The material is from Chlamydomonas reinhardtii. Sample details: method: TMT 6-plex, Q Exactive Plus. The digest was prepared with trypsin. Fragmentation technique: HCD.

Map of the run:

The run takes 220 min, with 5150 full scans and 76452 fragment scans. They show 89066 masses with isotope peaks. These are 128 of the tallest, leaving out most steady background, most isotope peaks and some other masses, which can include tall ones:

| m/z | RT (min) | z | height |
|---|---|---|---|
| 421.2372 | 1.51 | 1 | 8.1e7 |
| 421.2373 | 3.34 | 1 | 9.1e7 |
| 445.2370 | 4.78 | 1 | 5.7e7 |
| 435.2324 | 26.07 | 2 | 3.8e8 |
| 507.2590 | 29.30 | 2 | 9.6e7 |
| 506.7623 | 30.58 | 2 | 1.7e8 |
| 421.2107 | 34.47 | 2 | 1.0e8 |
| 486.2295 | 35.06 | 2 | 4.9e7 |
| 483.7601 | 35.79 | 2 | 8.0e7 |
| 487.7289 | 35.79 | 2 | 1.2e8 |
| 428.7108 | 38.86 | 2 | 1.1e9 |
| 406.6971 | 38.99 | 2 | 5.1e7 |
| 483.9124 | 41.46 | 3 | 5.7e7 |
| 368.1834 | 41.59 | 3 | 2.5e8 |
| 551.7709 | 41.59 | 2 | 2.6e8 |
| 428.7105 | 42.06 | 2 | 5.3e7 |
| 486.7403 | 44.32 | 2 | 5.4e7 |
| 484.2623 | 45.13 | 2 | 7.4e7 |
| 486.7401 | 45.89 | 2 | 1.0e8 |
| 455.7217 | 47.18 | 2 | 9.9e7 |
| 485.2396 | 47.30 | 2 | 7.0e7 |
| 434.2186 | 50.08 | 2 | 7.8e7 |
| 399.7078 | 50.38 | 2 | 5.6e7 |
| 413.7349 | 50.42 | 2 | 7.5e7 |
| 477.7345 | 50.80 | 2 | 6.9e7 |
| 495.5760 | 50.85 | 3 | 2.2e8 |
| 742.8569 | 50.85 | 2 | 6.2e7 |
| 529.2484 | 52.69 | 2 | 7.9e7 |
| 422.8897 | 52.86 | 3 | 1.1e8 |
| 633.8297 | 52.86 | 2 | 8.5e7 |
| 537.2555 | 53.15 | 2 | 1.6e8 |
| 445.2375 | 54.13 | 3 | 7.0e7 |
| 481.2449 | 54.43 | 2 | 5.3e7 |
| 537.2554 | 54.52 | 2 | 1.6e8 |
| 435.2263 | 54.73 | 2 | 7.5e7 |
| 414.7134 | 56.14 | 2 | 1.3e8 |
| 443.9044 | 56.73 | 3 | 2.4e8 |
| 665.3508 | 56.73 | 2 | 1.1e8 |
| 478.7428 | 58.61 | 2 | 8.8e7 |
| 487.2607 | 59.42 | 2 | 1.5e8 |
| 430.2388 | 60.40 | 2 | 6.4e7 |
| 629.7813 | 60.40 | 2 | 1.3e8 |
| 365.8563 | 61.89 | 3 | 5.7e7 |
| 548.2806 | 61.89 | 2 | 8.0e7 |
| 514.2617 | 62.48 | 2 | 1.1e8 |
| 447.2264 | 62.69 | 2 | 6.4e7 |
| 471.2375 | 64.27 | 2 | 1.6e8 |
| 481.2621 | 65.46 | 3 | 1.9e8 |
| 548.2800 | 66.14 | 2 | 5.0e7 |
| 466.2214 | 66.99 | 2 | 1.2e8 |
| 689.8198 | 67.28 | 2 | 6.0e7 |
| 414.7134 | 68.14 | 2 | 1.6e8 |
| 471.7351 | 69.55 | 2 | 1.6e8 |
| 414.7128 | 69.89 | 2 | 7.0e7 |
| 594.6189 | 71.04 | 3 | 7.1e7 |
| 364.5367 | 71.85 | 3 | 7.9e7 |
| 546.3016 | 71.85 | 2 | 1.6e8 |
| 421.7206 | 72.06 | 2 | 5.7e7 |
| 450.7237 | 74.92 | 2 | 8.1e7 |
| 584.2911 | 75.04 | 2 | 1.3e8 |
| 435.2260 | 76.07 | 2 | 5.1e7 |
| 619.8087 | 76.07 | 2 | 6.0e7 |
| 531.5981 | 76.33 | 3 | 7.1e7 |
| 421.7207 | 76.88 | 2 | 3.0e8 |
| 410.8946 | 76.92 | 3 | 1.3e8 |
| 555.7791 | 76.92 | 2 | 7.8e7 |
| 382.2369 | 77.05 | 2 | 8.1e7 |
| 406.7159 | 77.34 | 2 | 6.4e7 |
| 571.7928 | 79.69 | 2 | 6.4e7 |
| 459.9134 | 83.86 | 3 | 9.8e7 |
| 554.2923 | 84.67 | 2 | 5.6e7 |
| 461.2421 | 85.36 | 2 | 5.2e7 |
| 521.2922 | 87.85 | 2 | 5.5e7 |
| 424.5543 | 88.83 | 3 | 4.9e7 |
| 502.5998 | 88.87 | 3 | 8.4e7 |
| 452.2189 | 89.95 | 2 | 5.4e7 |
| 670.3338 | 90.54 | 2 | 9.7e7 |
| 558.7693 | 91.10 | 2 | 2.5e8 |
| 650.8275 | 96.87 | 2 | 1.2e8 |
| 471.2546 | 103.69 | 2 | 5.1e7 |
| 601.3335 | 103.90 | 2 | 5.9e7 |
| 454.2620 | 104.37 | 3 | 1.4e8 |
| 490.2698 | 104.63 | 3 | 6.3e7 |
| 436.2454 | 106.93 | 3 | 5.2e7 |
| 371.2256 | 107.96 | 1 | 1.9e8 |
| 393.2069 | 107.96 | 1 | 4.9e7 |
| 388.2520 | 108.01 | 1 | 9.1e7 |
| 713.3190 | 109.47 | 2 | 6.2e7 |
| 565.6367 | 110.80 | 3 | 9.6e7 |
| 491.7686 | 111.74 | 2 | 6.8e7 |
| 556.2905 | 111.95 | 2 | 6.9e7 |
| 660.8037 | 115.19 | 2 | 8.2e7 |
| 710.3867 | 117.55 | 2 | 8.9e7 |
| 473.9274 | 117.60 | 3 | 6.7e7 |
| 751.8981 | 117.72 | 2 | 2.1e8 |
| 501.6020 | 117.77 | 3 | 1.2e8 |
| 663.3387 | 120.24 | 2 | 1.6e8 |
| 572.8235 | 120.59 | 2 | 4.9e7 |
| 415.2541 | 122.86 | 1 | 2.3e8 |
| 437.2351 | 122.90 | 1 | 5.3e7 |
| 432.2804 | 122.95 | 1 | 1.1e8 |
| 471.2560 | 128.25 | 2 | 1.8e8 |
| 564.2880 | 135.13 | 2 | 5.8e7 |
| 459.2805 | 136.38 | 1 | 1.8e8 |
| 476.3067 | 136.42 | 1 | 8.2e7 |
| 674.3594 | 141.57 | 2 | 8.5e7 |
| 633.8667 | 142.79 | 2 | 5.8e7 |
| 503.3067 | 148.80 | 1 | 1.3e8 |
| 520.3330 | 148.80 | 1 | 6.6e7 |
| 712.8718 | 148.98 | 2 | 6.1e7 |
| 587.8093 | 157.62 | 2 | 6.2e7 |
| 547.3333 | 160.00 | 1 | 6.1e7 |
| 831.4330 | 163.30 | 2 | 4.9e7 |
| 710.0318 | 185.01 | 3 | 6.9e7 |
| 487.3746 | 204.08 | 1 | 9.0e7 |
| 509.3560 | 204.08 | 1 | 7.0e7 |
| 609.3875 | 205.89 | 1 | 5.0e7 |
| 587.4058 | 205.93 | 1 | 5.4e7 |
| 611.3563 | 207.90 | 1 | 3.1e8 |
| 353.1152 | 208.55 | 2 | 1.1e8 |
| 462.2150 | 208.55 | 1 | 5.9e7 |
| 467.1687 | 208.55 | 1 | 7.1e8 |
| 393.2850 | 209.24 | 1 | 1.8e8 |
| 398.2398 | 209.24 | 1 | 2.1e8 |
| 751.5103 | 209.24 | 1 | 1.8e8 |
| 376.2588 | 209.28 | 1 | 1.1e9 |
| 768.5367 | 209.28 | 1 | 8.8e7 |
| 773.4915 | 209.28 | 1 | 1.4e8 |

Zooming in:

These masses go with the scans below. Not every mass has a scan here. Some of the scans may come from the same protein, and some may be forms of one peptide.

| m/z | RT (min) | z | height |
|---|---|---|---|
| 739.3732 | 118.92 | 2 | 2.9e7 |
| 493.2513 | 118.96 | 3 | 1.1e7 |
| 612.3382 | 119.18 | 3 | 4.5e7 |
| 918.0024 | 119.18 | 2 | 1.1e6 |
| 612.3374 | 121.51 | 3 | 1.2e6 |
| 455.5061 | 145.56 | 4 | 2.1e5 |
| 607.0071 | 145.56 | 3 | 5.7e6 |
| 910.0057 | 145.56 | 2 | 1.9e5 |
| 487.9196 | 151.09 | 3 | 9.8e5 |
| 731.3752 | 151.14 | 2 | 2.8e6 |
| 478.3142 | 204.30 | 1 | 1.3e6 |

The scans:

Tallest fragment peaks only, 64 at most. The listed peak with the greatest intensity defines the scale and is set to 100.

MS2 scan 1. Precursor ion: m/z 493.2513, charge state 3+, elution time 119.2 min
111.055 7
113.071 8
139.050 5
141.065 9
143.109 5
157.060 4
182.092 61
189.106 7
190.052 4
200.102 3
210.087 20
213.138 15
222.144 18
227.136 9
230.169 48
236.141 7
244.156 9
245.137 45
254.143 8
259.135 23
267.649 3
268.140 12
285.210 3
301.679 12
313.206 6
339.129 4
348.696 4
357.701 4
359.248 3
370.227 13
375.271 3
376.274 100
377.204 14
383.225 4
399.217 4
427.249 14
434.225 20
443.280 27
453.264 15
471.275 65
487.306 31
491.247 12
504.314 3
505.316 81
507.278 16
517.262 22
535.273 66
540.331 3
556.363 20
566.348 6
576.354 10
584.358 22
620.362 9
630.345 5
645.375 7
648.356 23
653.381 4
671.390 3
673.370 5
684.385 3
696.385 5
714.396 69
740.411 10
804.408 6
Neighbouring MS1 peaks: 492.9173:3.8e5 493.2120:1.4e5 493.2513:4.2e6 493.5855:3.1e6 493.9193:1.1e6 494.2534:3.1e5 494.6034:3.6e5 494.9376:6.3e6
First choice: (tmt)-M(ox)GTLSS(ph)AEK(tmt)
Confidence: 70%
Close rivals: (tmt)-M(ox)GTLS(ph)SAEK(tmt) - 30%
The doubt is over which residue is modified.
Source protein: Outer dynein arm protein 1 (ODA1, A8JF70)
Fragments explained for the first candidate: y1 = 376.274, y2 = 505.316, y3 = 576.354, b1 = 377.204, b2 = 434.225, b3 = 535.273, b4 = 648.356, y1-NH3 = 359.248, y2-H2O = 487.306, y2-H2O++ = 244.156, y4-H3PO4 = 645.375, b2-CH4SO = 370.227, b3-CH4SO = 471.275, b3-H2O = 517.262, b4-CH4SO = 584.358, b4-H2O = 630.345, b5-CH4SO = 671.390, b6-H3PO4 = 804.408, a3 = 507.278, a4 = 620.362, intact tag = 230.169

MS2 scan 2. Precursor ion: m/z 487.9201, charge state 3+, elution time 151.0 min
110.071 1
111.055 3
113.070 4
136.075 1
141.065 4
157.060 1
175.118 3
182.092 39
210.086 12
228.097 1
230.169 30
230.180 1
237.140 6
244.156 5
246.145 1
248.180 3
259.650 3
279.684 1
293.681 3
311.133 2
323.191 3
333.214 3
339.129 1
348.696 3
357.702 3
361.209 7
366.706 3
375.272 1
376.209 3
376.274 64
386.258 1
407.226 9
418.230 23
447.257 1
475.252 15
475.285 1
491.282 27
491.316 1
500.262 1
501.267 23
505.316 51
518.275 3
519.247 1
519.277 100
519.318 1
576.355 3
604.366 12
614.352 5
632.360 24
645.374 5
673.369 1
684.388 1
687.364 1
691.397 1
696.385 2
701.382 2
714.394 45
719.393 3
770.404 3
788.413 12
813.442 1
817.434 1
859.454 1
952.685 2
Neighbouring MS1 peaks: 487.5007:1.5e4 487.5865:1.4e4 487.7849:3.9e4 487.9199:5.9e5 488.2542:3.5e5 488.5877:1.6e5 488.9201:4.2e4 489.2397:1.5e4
First choice: (tmt)-MGTLSS(ph)AEK(tmt)
Confidence: 98%
Source protein: Outer dynein arm protein 1 (ODA1, A8JF70)
Peaks accounted for: y1 = 376.274, y2 = 505.316, y3 = 576.355, b1 = 361.209, b2 = 418.230, b3 = 519.277, b4 = 632.360, b5 = 719.393, y2-H2O++ = 244.156, y4-H3PO4 = 645.374, y4-H3PO4++ = 323.191, y5-H3PO4++ = 366.706, b3-H2O = 501.267, b4-H2O = 614.352, b5-H2O = 701.382, b6-H3PO4 = 788.413, b7-H3PO4 = 859.454, a1 = 333.214, a3 = 491.282, a4 = 604.366, a5 = 691.397, intact tag = 230.169

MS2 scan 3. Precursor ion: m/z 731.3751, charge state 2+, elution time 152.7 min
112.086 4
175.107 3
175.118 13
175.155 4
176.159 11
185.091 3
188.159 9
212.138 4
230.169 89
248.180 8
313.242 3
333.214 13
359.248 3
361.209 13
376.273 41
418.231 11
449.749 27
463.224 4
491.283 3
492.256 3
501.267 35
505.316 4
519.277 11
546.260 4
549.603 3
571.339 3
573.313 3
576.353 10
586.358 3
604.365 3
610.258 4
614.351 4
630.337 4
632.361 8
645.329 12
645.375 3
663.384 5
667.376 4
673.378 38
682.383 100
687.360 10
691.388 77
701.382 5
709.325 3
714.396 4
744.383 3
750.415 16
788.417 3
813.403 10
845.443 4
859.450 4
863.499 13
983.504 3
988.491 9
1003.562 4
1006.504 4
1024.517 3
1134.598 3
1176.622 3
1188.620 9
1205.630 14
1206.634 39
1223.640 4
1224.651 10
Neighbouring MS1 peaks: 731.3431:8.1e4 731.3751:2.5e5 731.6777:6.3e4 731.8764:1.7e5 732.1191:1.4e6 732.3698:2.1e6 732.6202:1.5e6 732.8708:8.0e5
Same neutral mass as scan 2, in a different charge state, but 2 min later. A modification may sit on another residue here, which would move the fragments between the two sites. Recurring here: scan 2's b1, b2, y1, y2 and y3.
First choice: (tmt)-MGT(ph)LSSAEK(tmt)
Confidence: 90%
Close rivals: (tmt)-MGTLS(ph)SAEK(tmt) - 10%
The doubt is over which residue is modified.
Source protein: Outer dynein arm protein 1 (ODA1, A8JF70)
Fragments explained for the first candidate: y1 = 376.273, y2 = 505.316, y3 = 576.353, y4 = 663.384, y5 = 750.415, y6 = 863.499, b1 = 361.209, b2 = 418.231, y1-NH3 = 359.248, y4-H2O = 645.375, y8-H3PO4 = 1003.562, b3-H3PO4 = 501.267, b4-H3PO4 = 614.351, b5-H3PO4 = 701.382, b6-H3PO4 = 788.417, b7-H3PO4 = 859.450, b8-H3PO4 = 988.491, a1 = 333.214, parent-H3PO4++ = 682.383, intact tag = 230.169

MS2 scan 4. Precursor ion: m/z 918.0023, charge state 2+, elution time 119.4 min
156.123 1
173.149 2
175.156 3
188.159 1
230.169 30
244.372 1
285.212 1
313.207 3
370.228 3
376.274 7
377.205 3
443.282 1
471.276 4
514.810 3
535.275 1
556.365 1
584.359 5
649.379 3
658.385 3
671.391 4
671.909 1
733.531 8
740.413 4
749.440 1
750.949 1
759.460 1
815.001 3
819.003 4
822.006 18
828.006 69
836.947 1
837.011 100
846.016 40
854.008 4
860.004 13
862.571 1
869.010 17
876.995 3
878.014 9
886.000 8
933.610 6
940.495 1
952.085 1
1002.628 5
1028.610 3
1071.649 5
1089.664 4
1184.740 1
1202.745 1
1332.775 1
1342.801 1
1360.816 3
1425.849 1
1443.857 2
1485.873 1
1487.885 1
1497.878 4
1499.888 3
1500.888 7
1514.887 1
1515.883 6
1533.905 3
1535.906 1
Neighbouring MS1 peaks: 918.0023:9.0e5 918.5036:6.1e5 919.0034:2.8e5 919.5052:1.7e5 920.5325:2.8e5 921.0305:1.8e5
First choice: (tmt)-M(ox)GTLSS(ph)AEK(tmt)K(tmt)
Confidence: 75%
Close rivals: (tmt)-M(ox)GTLS(ph)SAEK(tmt)K(tmt) - 10%
The doubt is over which residue is modified.
Source protein: Outer dynein arm protein 1 (ODA1, A8JF70)
Fragments explained for the first candidate: y1 = 376.274, y2 = 733.531, y3 = 862.571, y4 = 933.610, b1 = 377.205, b3 = 535.275, y5-H3PO4 = 1002.628, y6-H3PO4 = 1089.664, y7-H3PO4 = 1202.745, y9-H3PO4 = 1360.816, b2-CH4SO = 370.228, b3-CH4SO = 471.276, b4-CH4SO = 584.359, b5-CH4SO = 671.391, parent-H3PO4++ = 869.010, parent-CH4SO++ = 886.000, intact tag = 230.169

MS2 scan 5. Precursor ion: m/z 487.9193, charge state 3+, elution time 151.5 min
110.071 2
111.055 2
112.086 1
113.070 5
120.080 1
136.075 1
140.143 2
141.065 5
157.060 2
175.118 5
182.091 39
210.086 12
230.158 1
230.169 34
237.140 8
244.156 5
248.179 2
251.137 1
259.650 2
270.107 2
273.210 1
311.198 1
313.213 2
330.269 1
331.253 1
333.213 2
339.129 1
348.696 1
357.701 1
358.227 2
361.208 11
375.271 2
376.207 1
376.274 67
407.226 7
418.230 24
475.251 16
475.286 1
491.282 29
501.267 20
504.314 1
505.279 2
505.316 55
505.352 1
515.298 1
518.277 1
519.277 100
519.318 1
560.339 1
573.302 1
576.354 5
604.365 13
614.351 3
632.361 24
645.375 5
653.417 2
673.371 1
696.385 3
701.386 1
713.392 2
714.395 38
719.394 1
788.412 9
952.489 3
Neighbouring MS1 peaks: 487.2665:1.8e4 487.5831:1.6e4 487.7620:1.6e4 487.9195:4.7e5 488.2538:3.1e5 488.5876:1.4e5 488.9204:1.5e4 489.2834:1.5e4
Same neutral mass as scan 3, in a different charge state. A modification may sit on another residue here, which would move the fragments between the two sites. The peaks in common include scan 3's b1, b2, y1, y2 and y3.
First choice: (tmt)-MGTLSS(ph)AEK(tmt)
Confidence: 95%
Close rivals: (tmt)-MGTLS(ph)SAEK(tmt) - 5%
The doubt is over which residue is modified.
Source protein: Outer dynein arm protein 1 (ODA1, A8JF70)
Fragments explained for the first candidate: y1 = 376.274, y2 = 505.316, y3 = 576.354, b1 = 361.208, b2 = 418.230, b3 = 519.277, b4 = 632.361, b5 = 719.394, y2-H2O++ = 244.156, y4-H3PO4 = 645.375, b3-H2O = 501.267, b4-H2O = 614.351, b5-H2O = 701.386, b6-H3PO4 = 788.412, a1 = 333.213, a3 = 491.282, a4 = 604.365, intact tag = 230.169

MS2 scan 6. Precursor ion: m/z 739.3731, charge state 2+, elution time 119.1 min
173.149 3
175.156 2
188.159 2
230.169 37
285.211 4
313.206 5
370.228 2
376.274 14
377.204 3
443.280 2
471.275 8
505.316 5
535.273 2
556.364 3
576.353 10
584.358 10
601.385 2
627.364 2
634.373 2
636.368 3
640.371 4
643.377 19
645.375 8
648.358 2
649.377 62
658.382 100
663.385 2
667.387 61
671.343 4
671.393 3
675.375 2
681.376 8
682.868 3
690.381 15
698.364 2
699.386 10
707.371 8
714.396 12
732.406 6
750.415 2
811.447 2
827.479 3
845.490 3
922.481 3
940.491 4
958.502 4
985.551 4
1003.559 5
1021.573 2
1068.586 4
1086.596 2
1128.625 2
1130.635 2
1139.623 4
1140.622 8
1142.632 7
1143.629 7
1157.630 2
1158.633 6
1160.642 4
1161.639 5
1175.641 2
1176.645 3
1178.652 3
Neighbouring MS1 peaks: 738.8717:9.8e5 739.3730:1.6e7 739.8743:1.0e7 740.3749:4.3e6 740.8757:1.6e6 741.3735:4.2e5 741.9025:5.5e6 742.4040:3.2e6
Compared with scan 2, the neutral mass is about 15.99 Da heavier. The peaks in common include that scan's y1, y2 and y3. Shifted by that mass: scan 2's b1 to 377.204, b3 to 535.273, b4 to 648.358.
First choice: (tmt)-M(ox)GTLS(ph)SAEK(tmt)
Confidence: 75%
Close rivals: (tmt)-M(ox)GTLSS(ph)AEK(tmt) - 15%
The doubt is over which residue is modified.
Source protein: Outer dynein arm protein 1 (ODA1, A8JF70)
Fragments explained for the first candidate: y1 = 376.274, y2 = 505.316, y3 = 576.353, y4 = 663.385, b1 = 377.204, b3 = 535.273, b4 = 648.358, y4-H2O = 645.375, y5-H3PO4 = 732.406, y6-H3PO4 = 845.490, y8-H3PO4 = 1003.559, b2-CH4SO = 370.228, b3-CH4SO = 471.275, b4-CH4SO = 584.358, parent-H3PO4++ = 690.381, parent-CH4SO++ = 707.371, intact tag = 230.169

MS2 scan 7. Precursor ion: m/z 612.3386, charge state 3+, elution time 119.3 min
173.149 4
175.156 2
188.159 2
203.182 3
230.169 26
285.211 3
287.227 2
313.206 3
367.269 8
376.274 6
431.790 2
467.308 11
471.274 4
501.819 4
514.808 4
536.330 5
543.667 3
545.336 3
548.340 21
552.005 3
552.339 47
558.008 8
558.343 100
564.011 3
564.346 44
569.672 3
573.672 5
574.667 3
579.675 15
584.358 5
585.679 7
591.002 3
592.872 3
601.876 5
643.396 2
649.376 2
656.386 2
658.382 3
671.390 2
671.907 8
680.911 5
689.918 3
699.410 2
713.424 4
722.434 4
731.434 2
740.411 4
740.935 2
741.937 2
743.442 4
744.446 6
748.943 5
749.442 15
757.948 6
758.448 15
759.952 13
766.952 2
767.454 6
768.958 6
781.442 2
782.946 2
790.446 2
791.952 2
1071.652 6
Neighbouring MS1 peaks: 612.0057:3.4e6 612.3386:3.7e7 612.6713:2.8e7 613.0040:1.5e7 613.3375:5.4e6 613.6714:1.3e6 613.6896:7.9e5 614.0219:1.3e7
First choice: (tmt)-M(ox)GTLSS(ph)AEK(tmt)K(tmt)
Confidence: 75%
Close rivals: (tmt)-M(ox)GTLS(ph)SAEK(tmt)K(tmt) - 10%
The doubt is over which residue is modified.
Source protein: Outer dynein arm protein 1 (ODA1, A8JF70)
Fragments explained for the first candidate: y1 = 376.274, y2++ = 367.269, y3++ = 431.790, y4++ = 467.308, y5-H3PO4++ = 501.819, y6-H3PO4++ = 545.336, y7-H3PO4++ = 601.876, y9-H3PO4++ = 680.911, b3-CH4SO = 471.274, b4-CH4SO = 584.358, b5-CH4SO = 671.390, parent-H3PO4+++ = 579.675, parent-CH4SO+++ = 591.002, intact tag = 230.169

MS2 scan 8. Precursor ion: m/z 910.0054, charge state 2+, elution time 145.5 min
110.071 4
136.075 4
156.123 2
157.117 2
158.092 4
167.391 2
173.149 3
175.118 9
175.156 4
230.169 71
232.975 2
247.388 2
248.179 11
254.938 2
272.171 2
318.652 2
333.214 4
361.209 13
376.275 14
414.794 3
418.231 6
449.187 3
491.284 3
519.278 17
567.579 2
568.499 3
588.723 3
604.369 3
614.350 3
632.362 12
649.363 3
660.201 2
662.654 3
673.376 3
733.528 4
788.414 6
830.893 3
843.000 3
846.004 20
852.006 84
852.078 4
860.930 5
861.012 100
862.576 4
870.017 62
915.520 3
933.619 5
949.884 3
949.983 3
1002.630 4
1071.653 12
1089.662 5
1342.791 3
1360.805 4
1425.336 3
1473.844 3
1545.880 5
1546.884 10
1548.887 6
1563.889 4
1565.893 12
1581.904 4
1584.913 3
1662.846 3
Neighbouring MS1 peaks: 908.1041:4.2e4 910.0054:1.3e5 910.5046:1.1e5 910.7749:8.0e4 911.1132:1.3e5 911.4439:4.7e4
Compared with scan 2, this peptide measures about 357.26 Da heavier. Shared peaks include that scan's b1, b2, b3, b4 and y1. Shifted by that mass: scan 2's y2 to 862.576 (y3 here), y3 to 933.619 (y4 here).
First choice: (tmt)-MGTLSS(ph)AEK(tmt)K(tmt)
Confidence: 80%
Close rivals: (tmt)-MGTLS(ph)SAEK(tmt)K(tmt) - 20%
The doubt is over which residue is modified.
Source protein: Outer dynein arm protein 1 (ODA1, A8JF70)
Fragments explained for the first candidate: y1 = 376.275, y2 = 733.528, y3 = 862.576, y4 = 933.619, b1 = 361.209, b2 = 418.231, b3 = 519.278, b4 = 632.362, y5-H3PO4 = 1002.630, y6-H3PO4 = 1089.662, y9-H3PO4 = 1360.805, b4-H2O = 614.350, b6-H3PO4 = 788.414, b9-H3PO4++ = 673.376, a1 = 333.214, a3 = 491.284, a4 = 604.369, parent-H3PO4++ = 861.012, intact tag = 230.169

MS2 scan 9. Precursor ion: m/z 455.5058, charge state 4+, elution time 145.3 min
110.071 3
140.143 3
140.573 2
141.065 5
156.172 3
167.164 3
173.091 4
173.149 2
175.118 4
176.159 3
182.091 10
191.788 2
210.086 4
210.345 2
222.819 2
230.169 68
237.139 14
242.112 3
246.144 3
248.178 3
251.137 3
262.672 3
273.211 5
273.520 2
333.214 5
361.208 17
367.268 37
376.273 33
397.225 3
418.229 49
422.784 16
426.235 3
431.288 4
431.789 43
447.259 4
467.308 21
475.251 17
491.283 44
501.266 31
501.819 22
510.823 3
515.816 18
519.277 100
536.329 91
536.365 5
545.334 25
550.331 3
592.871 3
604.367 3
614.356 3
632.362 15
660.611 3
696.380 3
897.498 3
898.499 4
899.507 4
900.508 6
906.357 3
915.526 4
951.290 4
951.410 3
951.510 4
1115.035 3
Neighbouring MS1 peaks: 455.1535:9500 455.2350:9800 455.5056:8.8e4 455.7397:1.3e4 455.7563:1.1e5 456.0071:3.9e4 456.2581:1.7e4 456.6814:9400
Relative to scan 2, this peptide measures about 357.26 Da heavier. The peaks in common include scan 2's b1, b2, b3, b4 and y1.
First choice: (tmt)-MGTLSS(ph)AEK(tmt)K(tmt)
Confidence: 65%
Close rivals: (tmt)-MGTLS(ph)SAEK(tmt)K(tmt) - 35%
The doubt is over which residue is modified.
Source protein: Outer dynein arm protein 1 (ODA1, A8JF70)
Fragments explained for the first candidate: y1 = 376.273, y2++ = 367.268, y3++ = 431.789, y4++ = 467.308, b1 = 361.208, b2 = 418.229, b3 = 519.277, b4 = 632.362, y3-H2O++ = 422.784, y5-H3PO4++ = 501.819, y6-H3PO4++ = 545.334, b3-H2O = 501.266, b4-H2O = 614.356, a1 = 333.214, a3 = 491.283, a4 = 604.367, intact tag = 230.169

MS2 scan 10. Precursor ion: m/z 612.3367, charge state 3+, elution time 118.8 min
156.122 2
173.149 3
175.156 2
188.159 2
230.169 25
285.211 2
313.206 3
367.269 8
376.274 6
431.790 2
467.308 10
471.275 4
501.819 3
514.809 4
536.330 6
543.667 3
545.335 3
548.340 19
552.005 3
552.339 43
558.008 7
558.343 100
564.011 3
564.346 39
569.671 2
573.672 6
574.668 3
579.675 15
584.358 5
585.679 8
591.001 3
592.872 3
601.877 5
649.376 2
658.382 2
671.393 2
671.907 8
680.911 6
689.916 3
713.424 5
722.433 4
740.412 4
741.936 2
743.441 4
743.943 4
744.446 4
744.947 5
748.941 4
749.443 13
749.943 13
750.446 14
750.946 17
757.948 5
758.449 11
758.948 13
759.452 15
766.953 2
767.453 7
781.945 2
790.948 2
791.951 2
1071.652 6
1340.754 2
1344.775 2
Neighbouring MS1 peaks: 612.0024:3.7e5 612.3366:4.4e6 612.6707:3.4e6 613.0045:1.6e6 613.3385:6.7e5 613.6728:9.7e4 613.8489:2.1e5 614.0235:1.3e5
First choice: (tmt)-M(ox)GTLSS(ph)AEK(tmt)K(tmt)
Confidence: 75%
Close rivals: (tmt)-M(ox)GTLS(ph)SAEK(tmt)K(tmt) - 10%
The doubt is over which residue is modified.
Source protein: Outer dynein arm protein 1 (ODA1, A8JF70)
Fragments explained for the first candidate: y1 = 376.274, y2++ = 367.269, y3++ = 431.790, y4++ = 467.308, y5-H3PO4++ = 501.819, y6-H3PO4++ = 545.335, y7-H3PO4++ = 601.877, y9-H3PO4++ = 680.911, b3-CH4SO = 471.275, b4-CH4SO = 584.358, b5-CH4SO = 671.393, parent-H3PO4+++ = 579.675, parent-CH4SO+++ = 591.001, intact tag = 230.169

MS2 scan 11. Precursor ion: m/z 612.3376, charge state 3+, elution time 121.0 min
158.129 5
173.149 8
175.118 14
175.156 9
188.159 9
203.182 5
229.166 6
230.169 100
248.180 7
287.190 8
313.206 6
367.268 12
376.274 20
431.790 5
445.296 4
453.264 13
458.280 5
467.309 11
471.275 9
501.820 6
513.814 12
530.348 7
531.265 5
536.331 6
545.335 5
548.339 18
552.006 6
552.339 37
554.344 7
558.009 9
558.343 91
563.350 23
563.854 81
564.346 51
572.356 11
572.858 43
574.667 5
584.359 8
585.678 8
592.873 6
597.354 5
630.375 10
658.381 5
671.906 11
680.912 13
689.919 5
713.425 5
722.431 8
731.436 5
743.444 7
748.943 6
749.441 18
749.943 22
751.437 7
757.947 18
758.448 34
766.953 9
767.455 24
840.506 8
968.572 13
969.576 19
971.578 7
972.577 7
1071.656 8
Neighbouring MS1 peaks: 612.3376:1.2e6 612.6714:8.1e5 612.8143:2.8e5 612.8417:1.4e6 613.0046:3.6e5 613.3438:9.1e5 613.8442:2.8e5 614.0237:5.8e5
First choice: (tmt)-M(ox)GTLSS(ph)AEK(tmt)K(tmt)
Confidence: 65%
Close rivals: (tmt)-M(ox)GTLS(ph)SAEK(tmt)K(tmt) - 15%; (tmt)-M(ox)GT(ph)LSSAEK(tmt)K(tmt) - 10%
The doubt is over which residue is modified.
Source protein: Outer dynein arm protein 1 (ODA1, A8JF70)
Fragments explained for the first candidate: y1 = 376.274, y2++ = 367.268, y3++ = 431.790, y4++ = 467.309, y5-H3PO4++ = 501.820, y6-H3PO4++ = 545.335, y9-H3PO4++ = 680.912, b3-CH4SO = 471.275, b4-CH4SO = 584.359, intact tag = 230.169

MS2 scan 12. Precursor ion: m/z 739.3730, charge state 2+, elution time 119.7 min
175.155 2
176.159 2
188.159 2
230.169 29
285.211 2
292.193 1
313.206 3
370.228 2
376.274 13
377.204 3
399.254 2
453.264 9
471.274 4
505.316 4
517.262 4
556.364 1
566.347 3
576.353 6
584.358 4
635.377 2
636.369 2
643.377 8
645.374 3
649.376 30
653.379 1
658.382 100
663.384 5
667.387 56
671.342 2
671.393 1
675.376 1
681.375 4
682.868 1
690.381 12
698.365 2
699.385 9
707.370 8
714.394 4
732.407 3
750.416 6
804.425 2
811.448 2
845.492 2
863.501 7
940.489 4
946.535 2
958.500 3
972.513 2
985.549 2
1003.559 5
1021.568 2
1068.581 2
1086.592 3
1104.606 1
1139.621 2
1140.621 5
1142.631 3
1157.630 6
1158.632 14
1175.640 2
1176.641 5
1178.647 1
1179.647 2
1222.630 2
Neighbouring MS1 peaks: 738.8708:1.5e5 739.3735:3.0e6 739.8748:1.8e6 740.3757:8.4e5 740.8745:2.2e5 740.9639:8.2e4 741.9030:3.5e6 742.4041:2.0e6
Relative to scan 2, the neutral mass is about 15.99 Da heavier. Recurring here: scan 2's y1, y2 and y3. Shifted by that mass: scan 2's b1 to 377.204.
First choice: (tmt)-M(ox)GT(ph)LSSAEK(tmt)
Confidence: 99%
Source protein: Outer dynein arm protein 1 (ODA1, A8JF70)
Peaks accounted for: y1 = 376.274, y2 = 505.316, y3 = 576.353, y4 = 663.384, y5 = 750.416, y6 = 863.501, b1 = 377.204, y4-H2O = 645.374, y5-H2O = 732.407, y6-H2O = 845.492, y7-H3PO4 = 946.535, y8-H3PO4 = 1003.559, b2-CH4SO = 370.228, b3-H3PO4 = 517.262, parent-H3PO4++ = 690.381, parent-CH4SO++ = 707.370, intact tag = 230.169

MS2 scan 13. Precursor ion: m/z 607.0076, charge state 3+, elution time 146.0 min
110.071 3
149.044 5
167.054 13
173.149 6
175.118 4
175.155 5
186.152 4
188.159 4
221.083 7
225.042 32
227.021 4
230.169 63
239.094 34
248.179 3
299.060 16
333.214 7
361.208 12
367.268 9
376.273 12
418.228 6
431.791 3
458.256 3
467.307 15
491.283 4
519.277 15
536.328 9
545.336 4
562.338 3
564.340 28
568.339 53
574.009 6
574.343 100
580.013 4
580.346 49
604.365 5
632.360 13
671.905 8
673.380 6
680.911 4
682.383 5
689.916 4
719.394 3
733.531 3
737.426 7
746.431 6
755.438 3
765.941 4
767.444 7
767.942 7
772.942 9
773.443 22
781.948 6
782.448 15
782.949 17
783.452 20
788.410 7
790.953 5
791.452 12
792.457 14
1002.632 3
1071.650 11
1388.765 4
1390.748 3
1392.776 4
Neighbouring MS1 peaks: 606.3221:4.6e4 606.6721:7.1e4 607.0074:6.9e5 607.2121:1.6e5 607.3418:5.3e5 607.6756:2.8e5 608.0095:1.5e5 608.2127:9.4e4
Against scan 2, the neutral mass is about 357.26 Da heavier. Shared peaks include that scan's b1, b2, b3, b4, b5 and y1.
First choice: (tmt)-MGTLSS(ph)AEK(tmt)K(tmt)
Confidence: 95%
Source protein: Outer dynein arm protein 1 (ODA1, A8JF70)
Peaks accounted for: y1 = 376.273, y2 = 733.531, y2++ = 367.268, y3++ = 431.791, y4++ = 467.307, b1 = 361.208, b2 = 418.228, b3 = 519.277, b4 = 632.360, b5 = 719.394, y5-H3PO4 = 1002.632, y6-H3PO4++ = 545.336, y9-H3PO4++ = 680.911, b6-H3PO4 = 788.410, b9-H3PO4++ = 673.380, a1 = 333.214, a3 = 491.283, a4 = 604.365, parent-H3PO4+++ = 574.343, intact tag = 230.169

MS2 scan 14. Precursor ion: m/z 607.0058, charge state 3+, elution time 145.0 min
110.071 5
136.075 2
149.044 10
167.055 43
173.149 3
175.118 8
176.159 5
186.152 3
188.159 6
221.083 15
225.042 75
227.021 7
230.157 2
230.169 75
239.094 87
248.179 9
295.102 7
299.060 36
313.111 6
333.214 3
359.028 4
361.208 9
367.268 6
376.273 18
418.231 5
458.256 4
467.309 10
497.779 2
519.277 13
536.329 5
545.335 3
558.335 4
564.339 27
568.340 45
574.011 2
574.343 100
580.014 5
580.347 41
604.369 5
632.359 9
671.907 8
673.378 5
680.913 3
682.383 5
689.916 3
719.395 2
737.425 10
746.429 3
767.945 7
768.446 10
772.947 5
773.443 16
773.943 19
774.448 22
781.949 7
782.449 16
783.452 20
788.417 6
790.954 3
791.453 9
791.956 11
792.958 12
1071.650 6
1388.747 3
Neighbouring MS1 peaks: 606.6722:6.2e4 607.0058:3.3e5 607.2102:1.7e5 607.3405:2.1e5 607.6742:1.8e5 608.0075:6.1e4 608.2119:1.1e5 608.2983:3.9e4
The same precursor as scan 13. Shared peaks include scan 13's b1, b2, b3, b4, b5, y1, y2++ and y4++.
First choice: (tmt)-MGTLSS(ph)AEK(tmt)K(tmt)
Confidence: 90%
Close rivals: (tmt)-MGTLS(ph)SAEK(tmt)K(tmt) - 5%
The doubt is over which residue is modified.
Source protein: Outer dynein arm protein 1 (ODA1, A8JF70)
Fragments explained for the first candidate: y1 = 376.273, y2++ = 367.268, y4++ = 467.309, b1 = 361.208, b2 = 418.231, b3 = 519.277, b4 = 632.359, b5 = 719.395, y6-H3PO4++ = 545.335, y9-H3PO4++ = 680.913, b6-H3PO4 = 788.417, b9-H3PO4++ = 673.378, a1 = 333.214, a4 = 604.369, parent-H3PO4+++ = 574.343, intact tag = 230.169

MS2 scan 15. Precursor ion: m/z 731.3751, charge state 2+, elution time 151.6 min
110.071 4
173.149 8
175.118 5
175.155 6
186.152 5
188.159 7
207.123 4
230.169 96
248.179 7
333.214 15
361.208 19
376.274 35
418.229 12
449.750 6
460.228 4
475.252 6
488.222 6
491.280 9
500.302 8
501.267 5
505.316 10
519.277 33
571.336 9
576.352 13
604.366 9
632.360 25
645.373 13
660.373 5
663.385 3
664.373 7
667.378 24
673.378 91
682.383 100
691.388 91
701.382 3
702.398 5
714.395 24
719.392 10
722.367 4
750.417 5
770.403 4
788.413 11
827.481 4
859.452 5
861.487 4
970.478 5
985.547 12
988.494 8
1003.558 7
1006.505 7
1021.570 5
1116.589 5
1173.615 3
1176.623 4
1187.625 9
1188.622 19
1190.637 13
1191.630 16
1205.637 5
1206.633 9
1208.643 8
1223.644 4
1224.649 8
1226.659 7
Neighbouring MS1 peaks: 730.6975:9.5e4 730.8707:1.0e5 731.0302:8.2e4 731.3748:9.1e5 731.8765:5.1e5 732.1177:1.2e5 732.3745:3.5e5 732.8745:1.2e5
Same precursor as scan 3. A modification may sit on another residue here, which would move the fragments between the two sites. Shared peaks include scan 3's b1, b2, y1, y2 and y3.
First choice: (tmt)-MGTLSS(ph)AEK(tmt)
Confidence: 95%
Source protein: Outer dynein arm protein 1 (ODA1, A8JF70)
Peaks accounted for: y1 = 376.274, y2 = 505.316, y3 = 576.352, b1 = 361.208, b2 = 418.229, b3 = 519.277, b4 = 632.360, b5 = 719.392, y4-H3PO4 = 645.373, y8-H3PO4 = 1003.558, b3-H2O = 501.267, b5-H2O = 701.382, b6-H3PO4 = 788.413, b7-H3PO4 = 859.452, b8-H3PO4 = 988.494, a1 = 333.214, a3 = 491.280, a4 = 604.366, parent-H3PO4++ = 682.383, parent-H2O++ = 722.367, intact tag = 230.169

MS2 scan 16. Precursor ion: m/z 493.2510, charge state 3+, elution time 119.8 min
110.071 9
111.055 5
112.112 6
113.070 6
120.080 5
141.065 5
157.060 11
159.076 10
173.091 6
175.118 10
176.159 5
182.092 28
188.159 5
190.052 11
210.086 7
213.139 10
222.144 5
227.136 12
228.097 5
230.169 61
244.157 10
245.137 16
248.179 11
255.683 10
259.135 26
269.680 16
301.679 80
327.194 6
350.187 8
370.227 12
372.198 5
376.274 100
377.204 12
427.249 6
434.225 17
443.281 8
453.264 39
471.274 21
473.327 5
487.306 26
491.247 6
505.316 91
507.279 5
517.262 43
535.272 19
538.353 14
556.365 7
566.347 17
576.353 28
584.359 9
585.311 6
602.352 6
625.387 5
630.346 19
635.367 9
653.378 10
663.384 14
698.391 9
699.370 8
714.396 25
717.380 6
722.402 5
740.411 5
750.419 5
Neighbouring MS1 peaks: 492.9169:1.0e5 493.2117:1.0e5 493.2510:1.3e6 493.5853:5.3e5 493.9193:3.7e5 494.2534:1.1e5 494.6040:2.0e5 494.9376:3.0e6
Same neutral mass as scan 12, in a different charge state and at about the same time. The peaks in common include that scan's b1, y1, y2, y3, y4 and y5.
First choice: (tmt)-M(ox)GT(ph)LSSAEK(tmt)
Confidence: 90%
Close rivals: (tmt)-M(ox)GTLS(ph)SAEK(tmt) - 5%
The doubt is over which residue is modified.
Source protein: Outer dynein arm protein 1 (ODA1, A8JF70)
Fragments explained for the first candidate: y1 = 376.274, y2 = 505.316, y3 = 576.353, y4 = 663.384, y5 = 750.419, b1 = 377.204, b2 = 434.225, y2-H2O = 487.306, y2-H2O++ = 244.157, b2-CH4SO = 370.227, b3-H3PO4 = 517.262, b4-H3PO4 = 630.346, b5-H3PO4 = 717.380, intact tag = 230.169

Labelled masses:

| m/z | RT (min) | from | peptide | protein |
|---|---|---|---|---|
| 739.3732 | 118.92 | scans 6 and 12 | (tmt)-M(ox)GT(ph)LSSAEK(tmt) | ODA1 |
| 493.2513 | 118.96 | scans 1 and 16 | (tmt)-M(ox)GT(ph)LSSAEK(tmt) (site uncertain) | ODA1 |
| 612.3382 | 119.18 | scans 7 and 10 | (tmt)-M(ox)GTLSS(ph)AEK(tmt)K(tmt) (site uncertain) | ODA1 |
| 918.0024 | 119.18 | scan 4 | (tmt)-M(ox)GTLSS(ph)AEK(tmt)K(tmt) (site uncertain) | ODA1 |
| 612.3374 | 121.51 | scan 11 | (tmt)-M(ox)GTLSS(ph)AEK(tmt)K(tmt) (site uncertain) | ODA1 |
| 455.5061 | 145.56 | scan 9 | (tmt)-MGTLSS(ph)AEK(tmt)K(tmt) (site uncertain) | ODA1 |
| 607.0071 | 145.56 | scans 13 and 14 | (tmt)-MGTLSS(ph)AEK(tmt)K(tmt) | ODA1 |
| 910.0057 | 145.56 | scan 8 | (tmt)-MGTLSS(ph)AEK(tmt)K(tmt) (site uncertain) | ODA1 |
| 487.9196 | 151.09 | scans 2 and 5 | (tmt)-MGTLSS(ph)AEK(tmt) | ODA1 |
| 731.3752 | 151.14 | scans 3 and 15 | (tmt)-MGTLSS(ph)AEK(tmt) | ODA1 |
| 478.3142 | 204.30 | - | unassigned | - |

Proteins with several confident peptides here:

- Scans 1, 2, 3, 4, 5, 6, 7, 8, 9, 10, 11, 12, 13, 14, 15 and 16: 2 peptides of Outer dynein arm protein 1 (ODA1, A8JF70). These scans cover residues 262-271 of its 552 residues.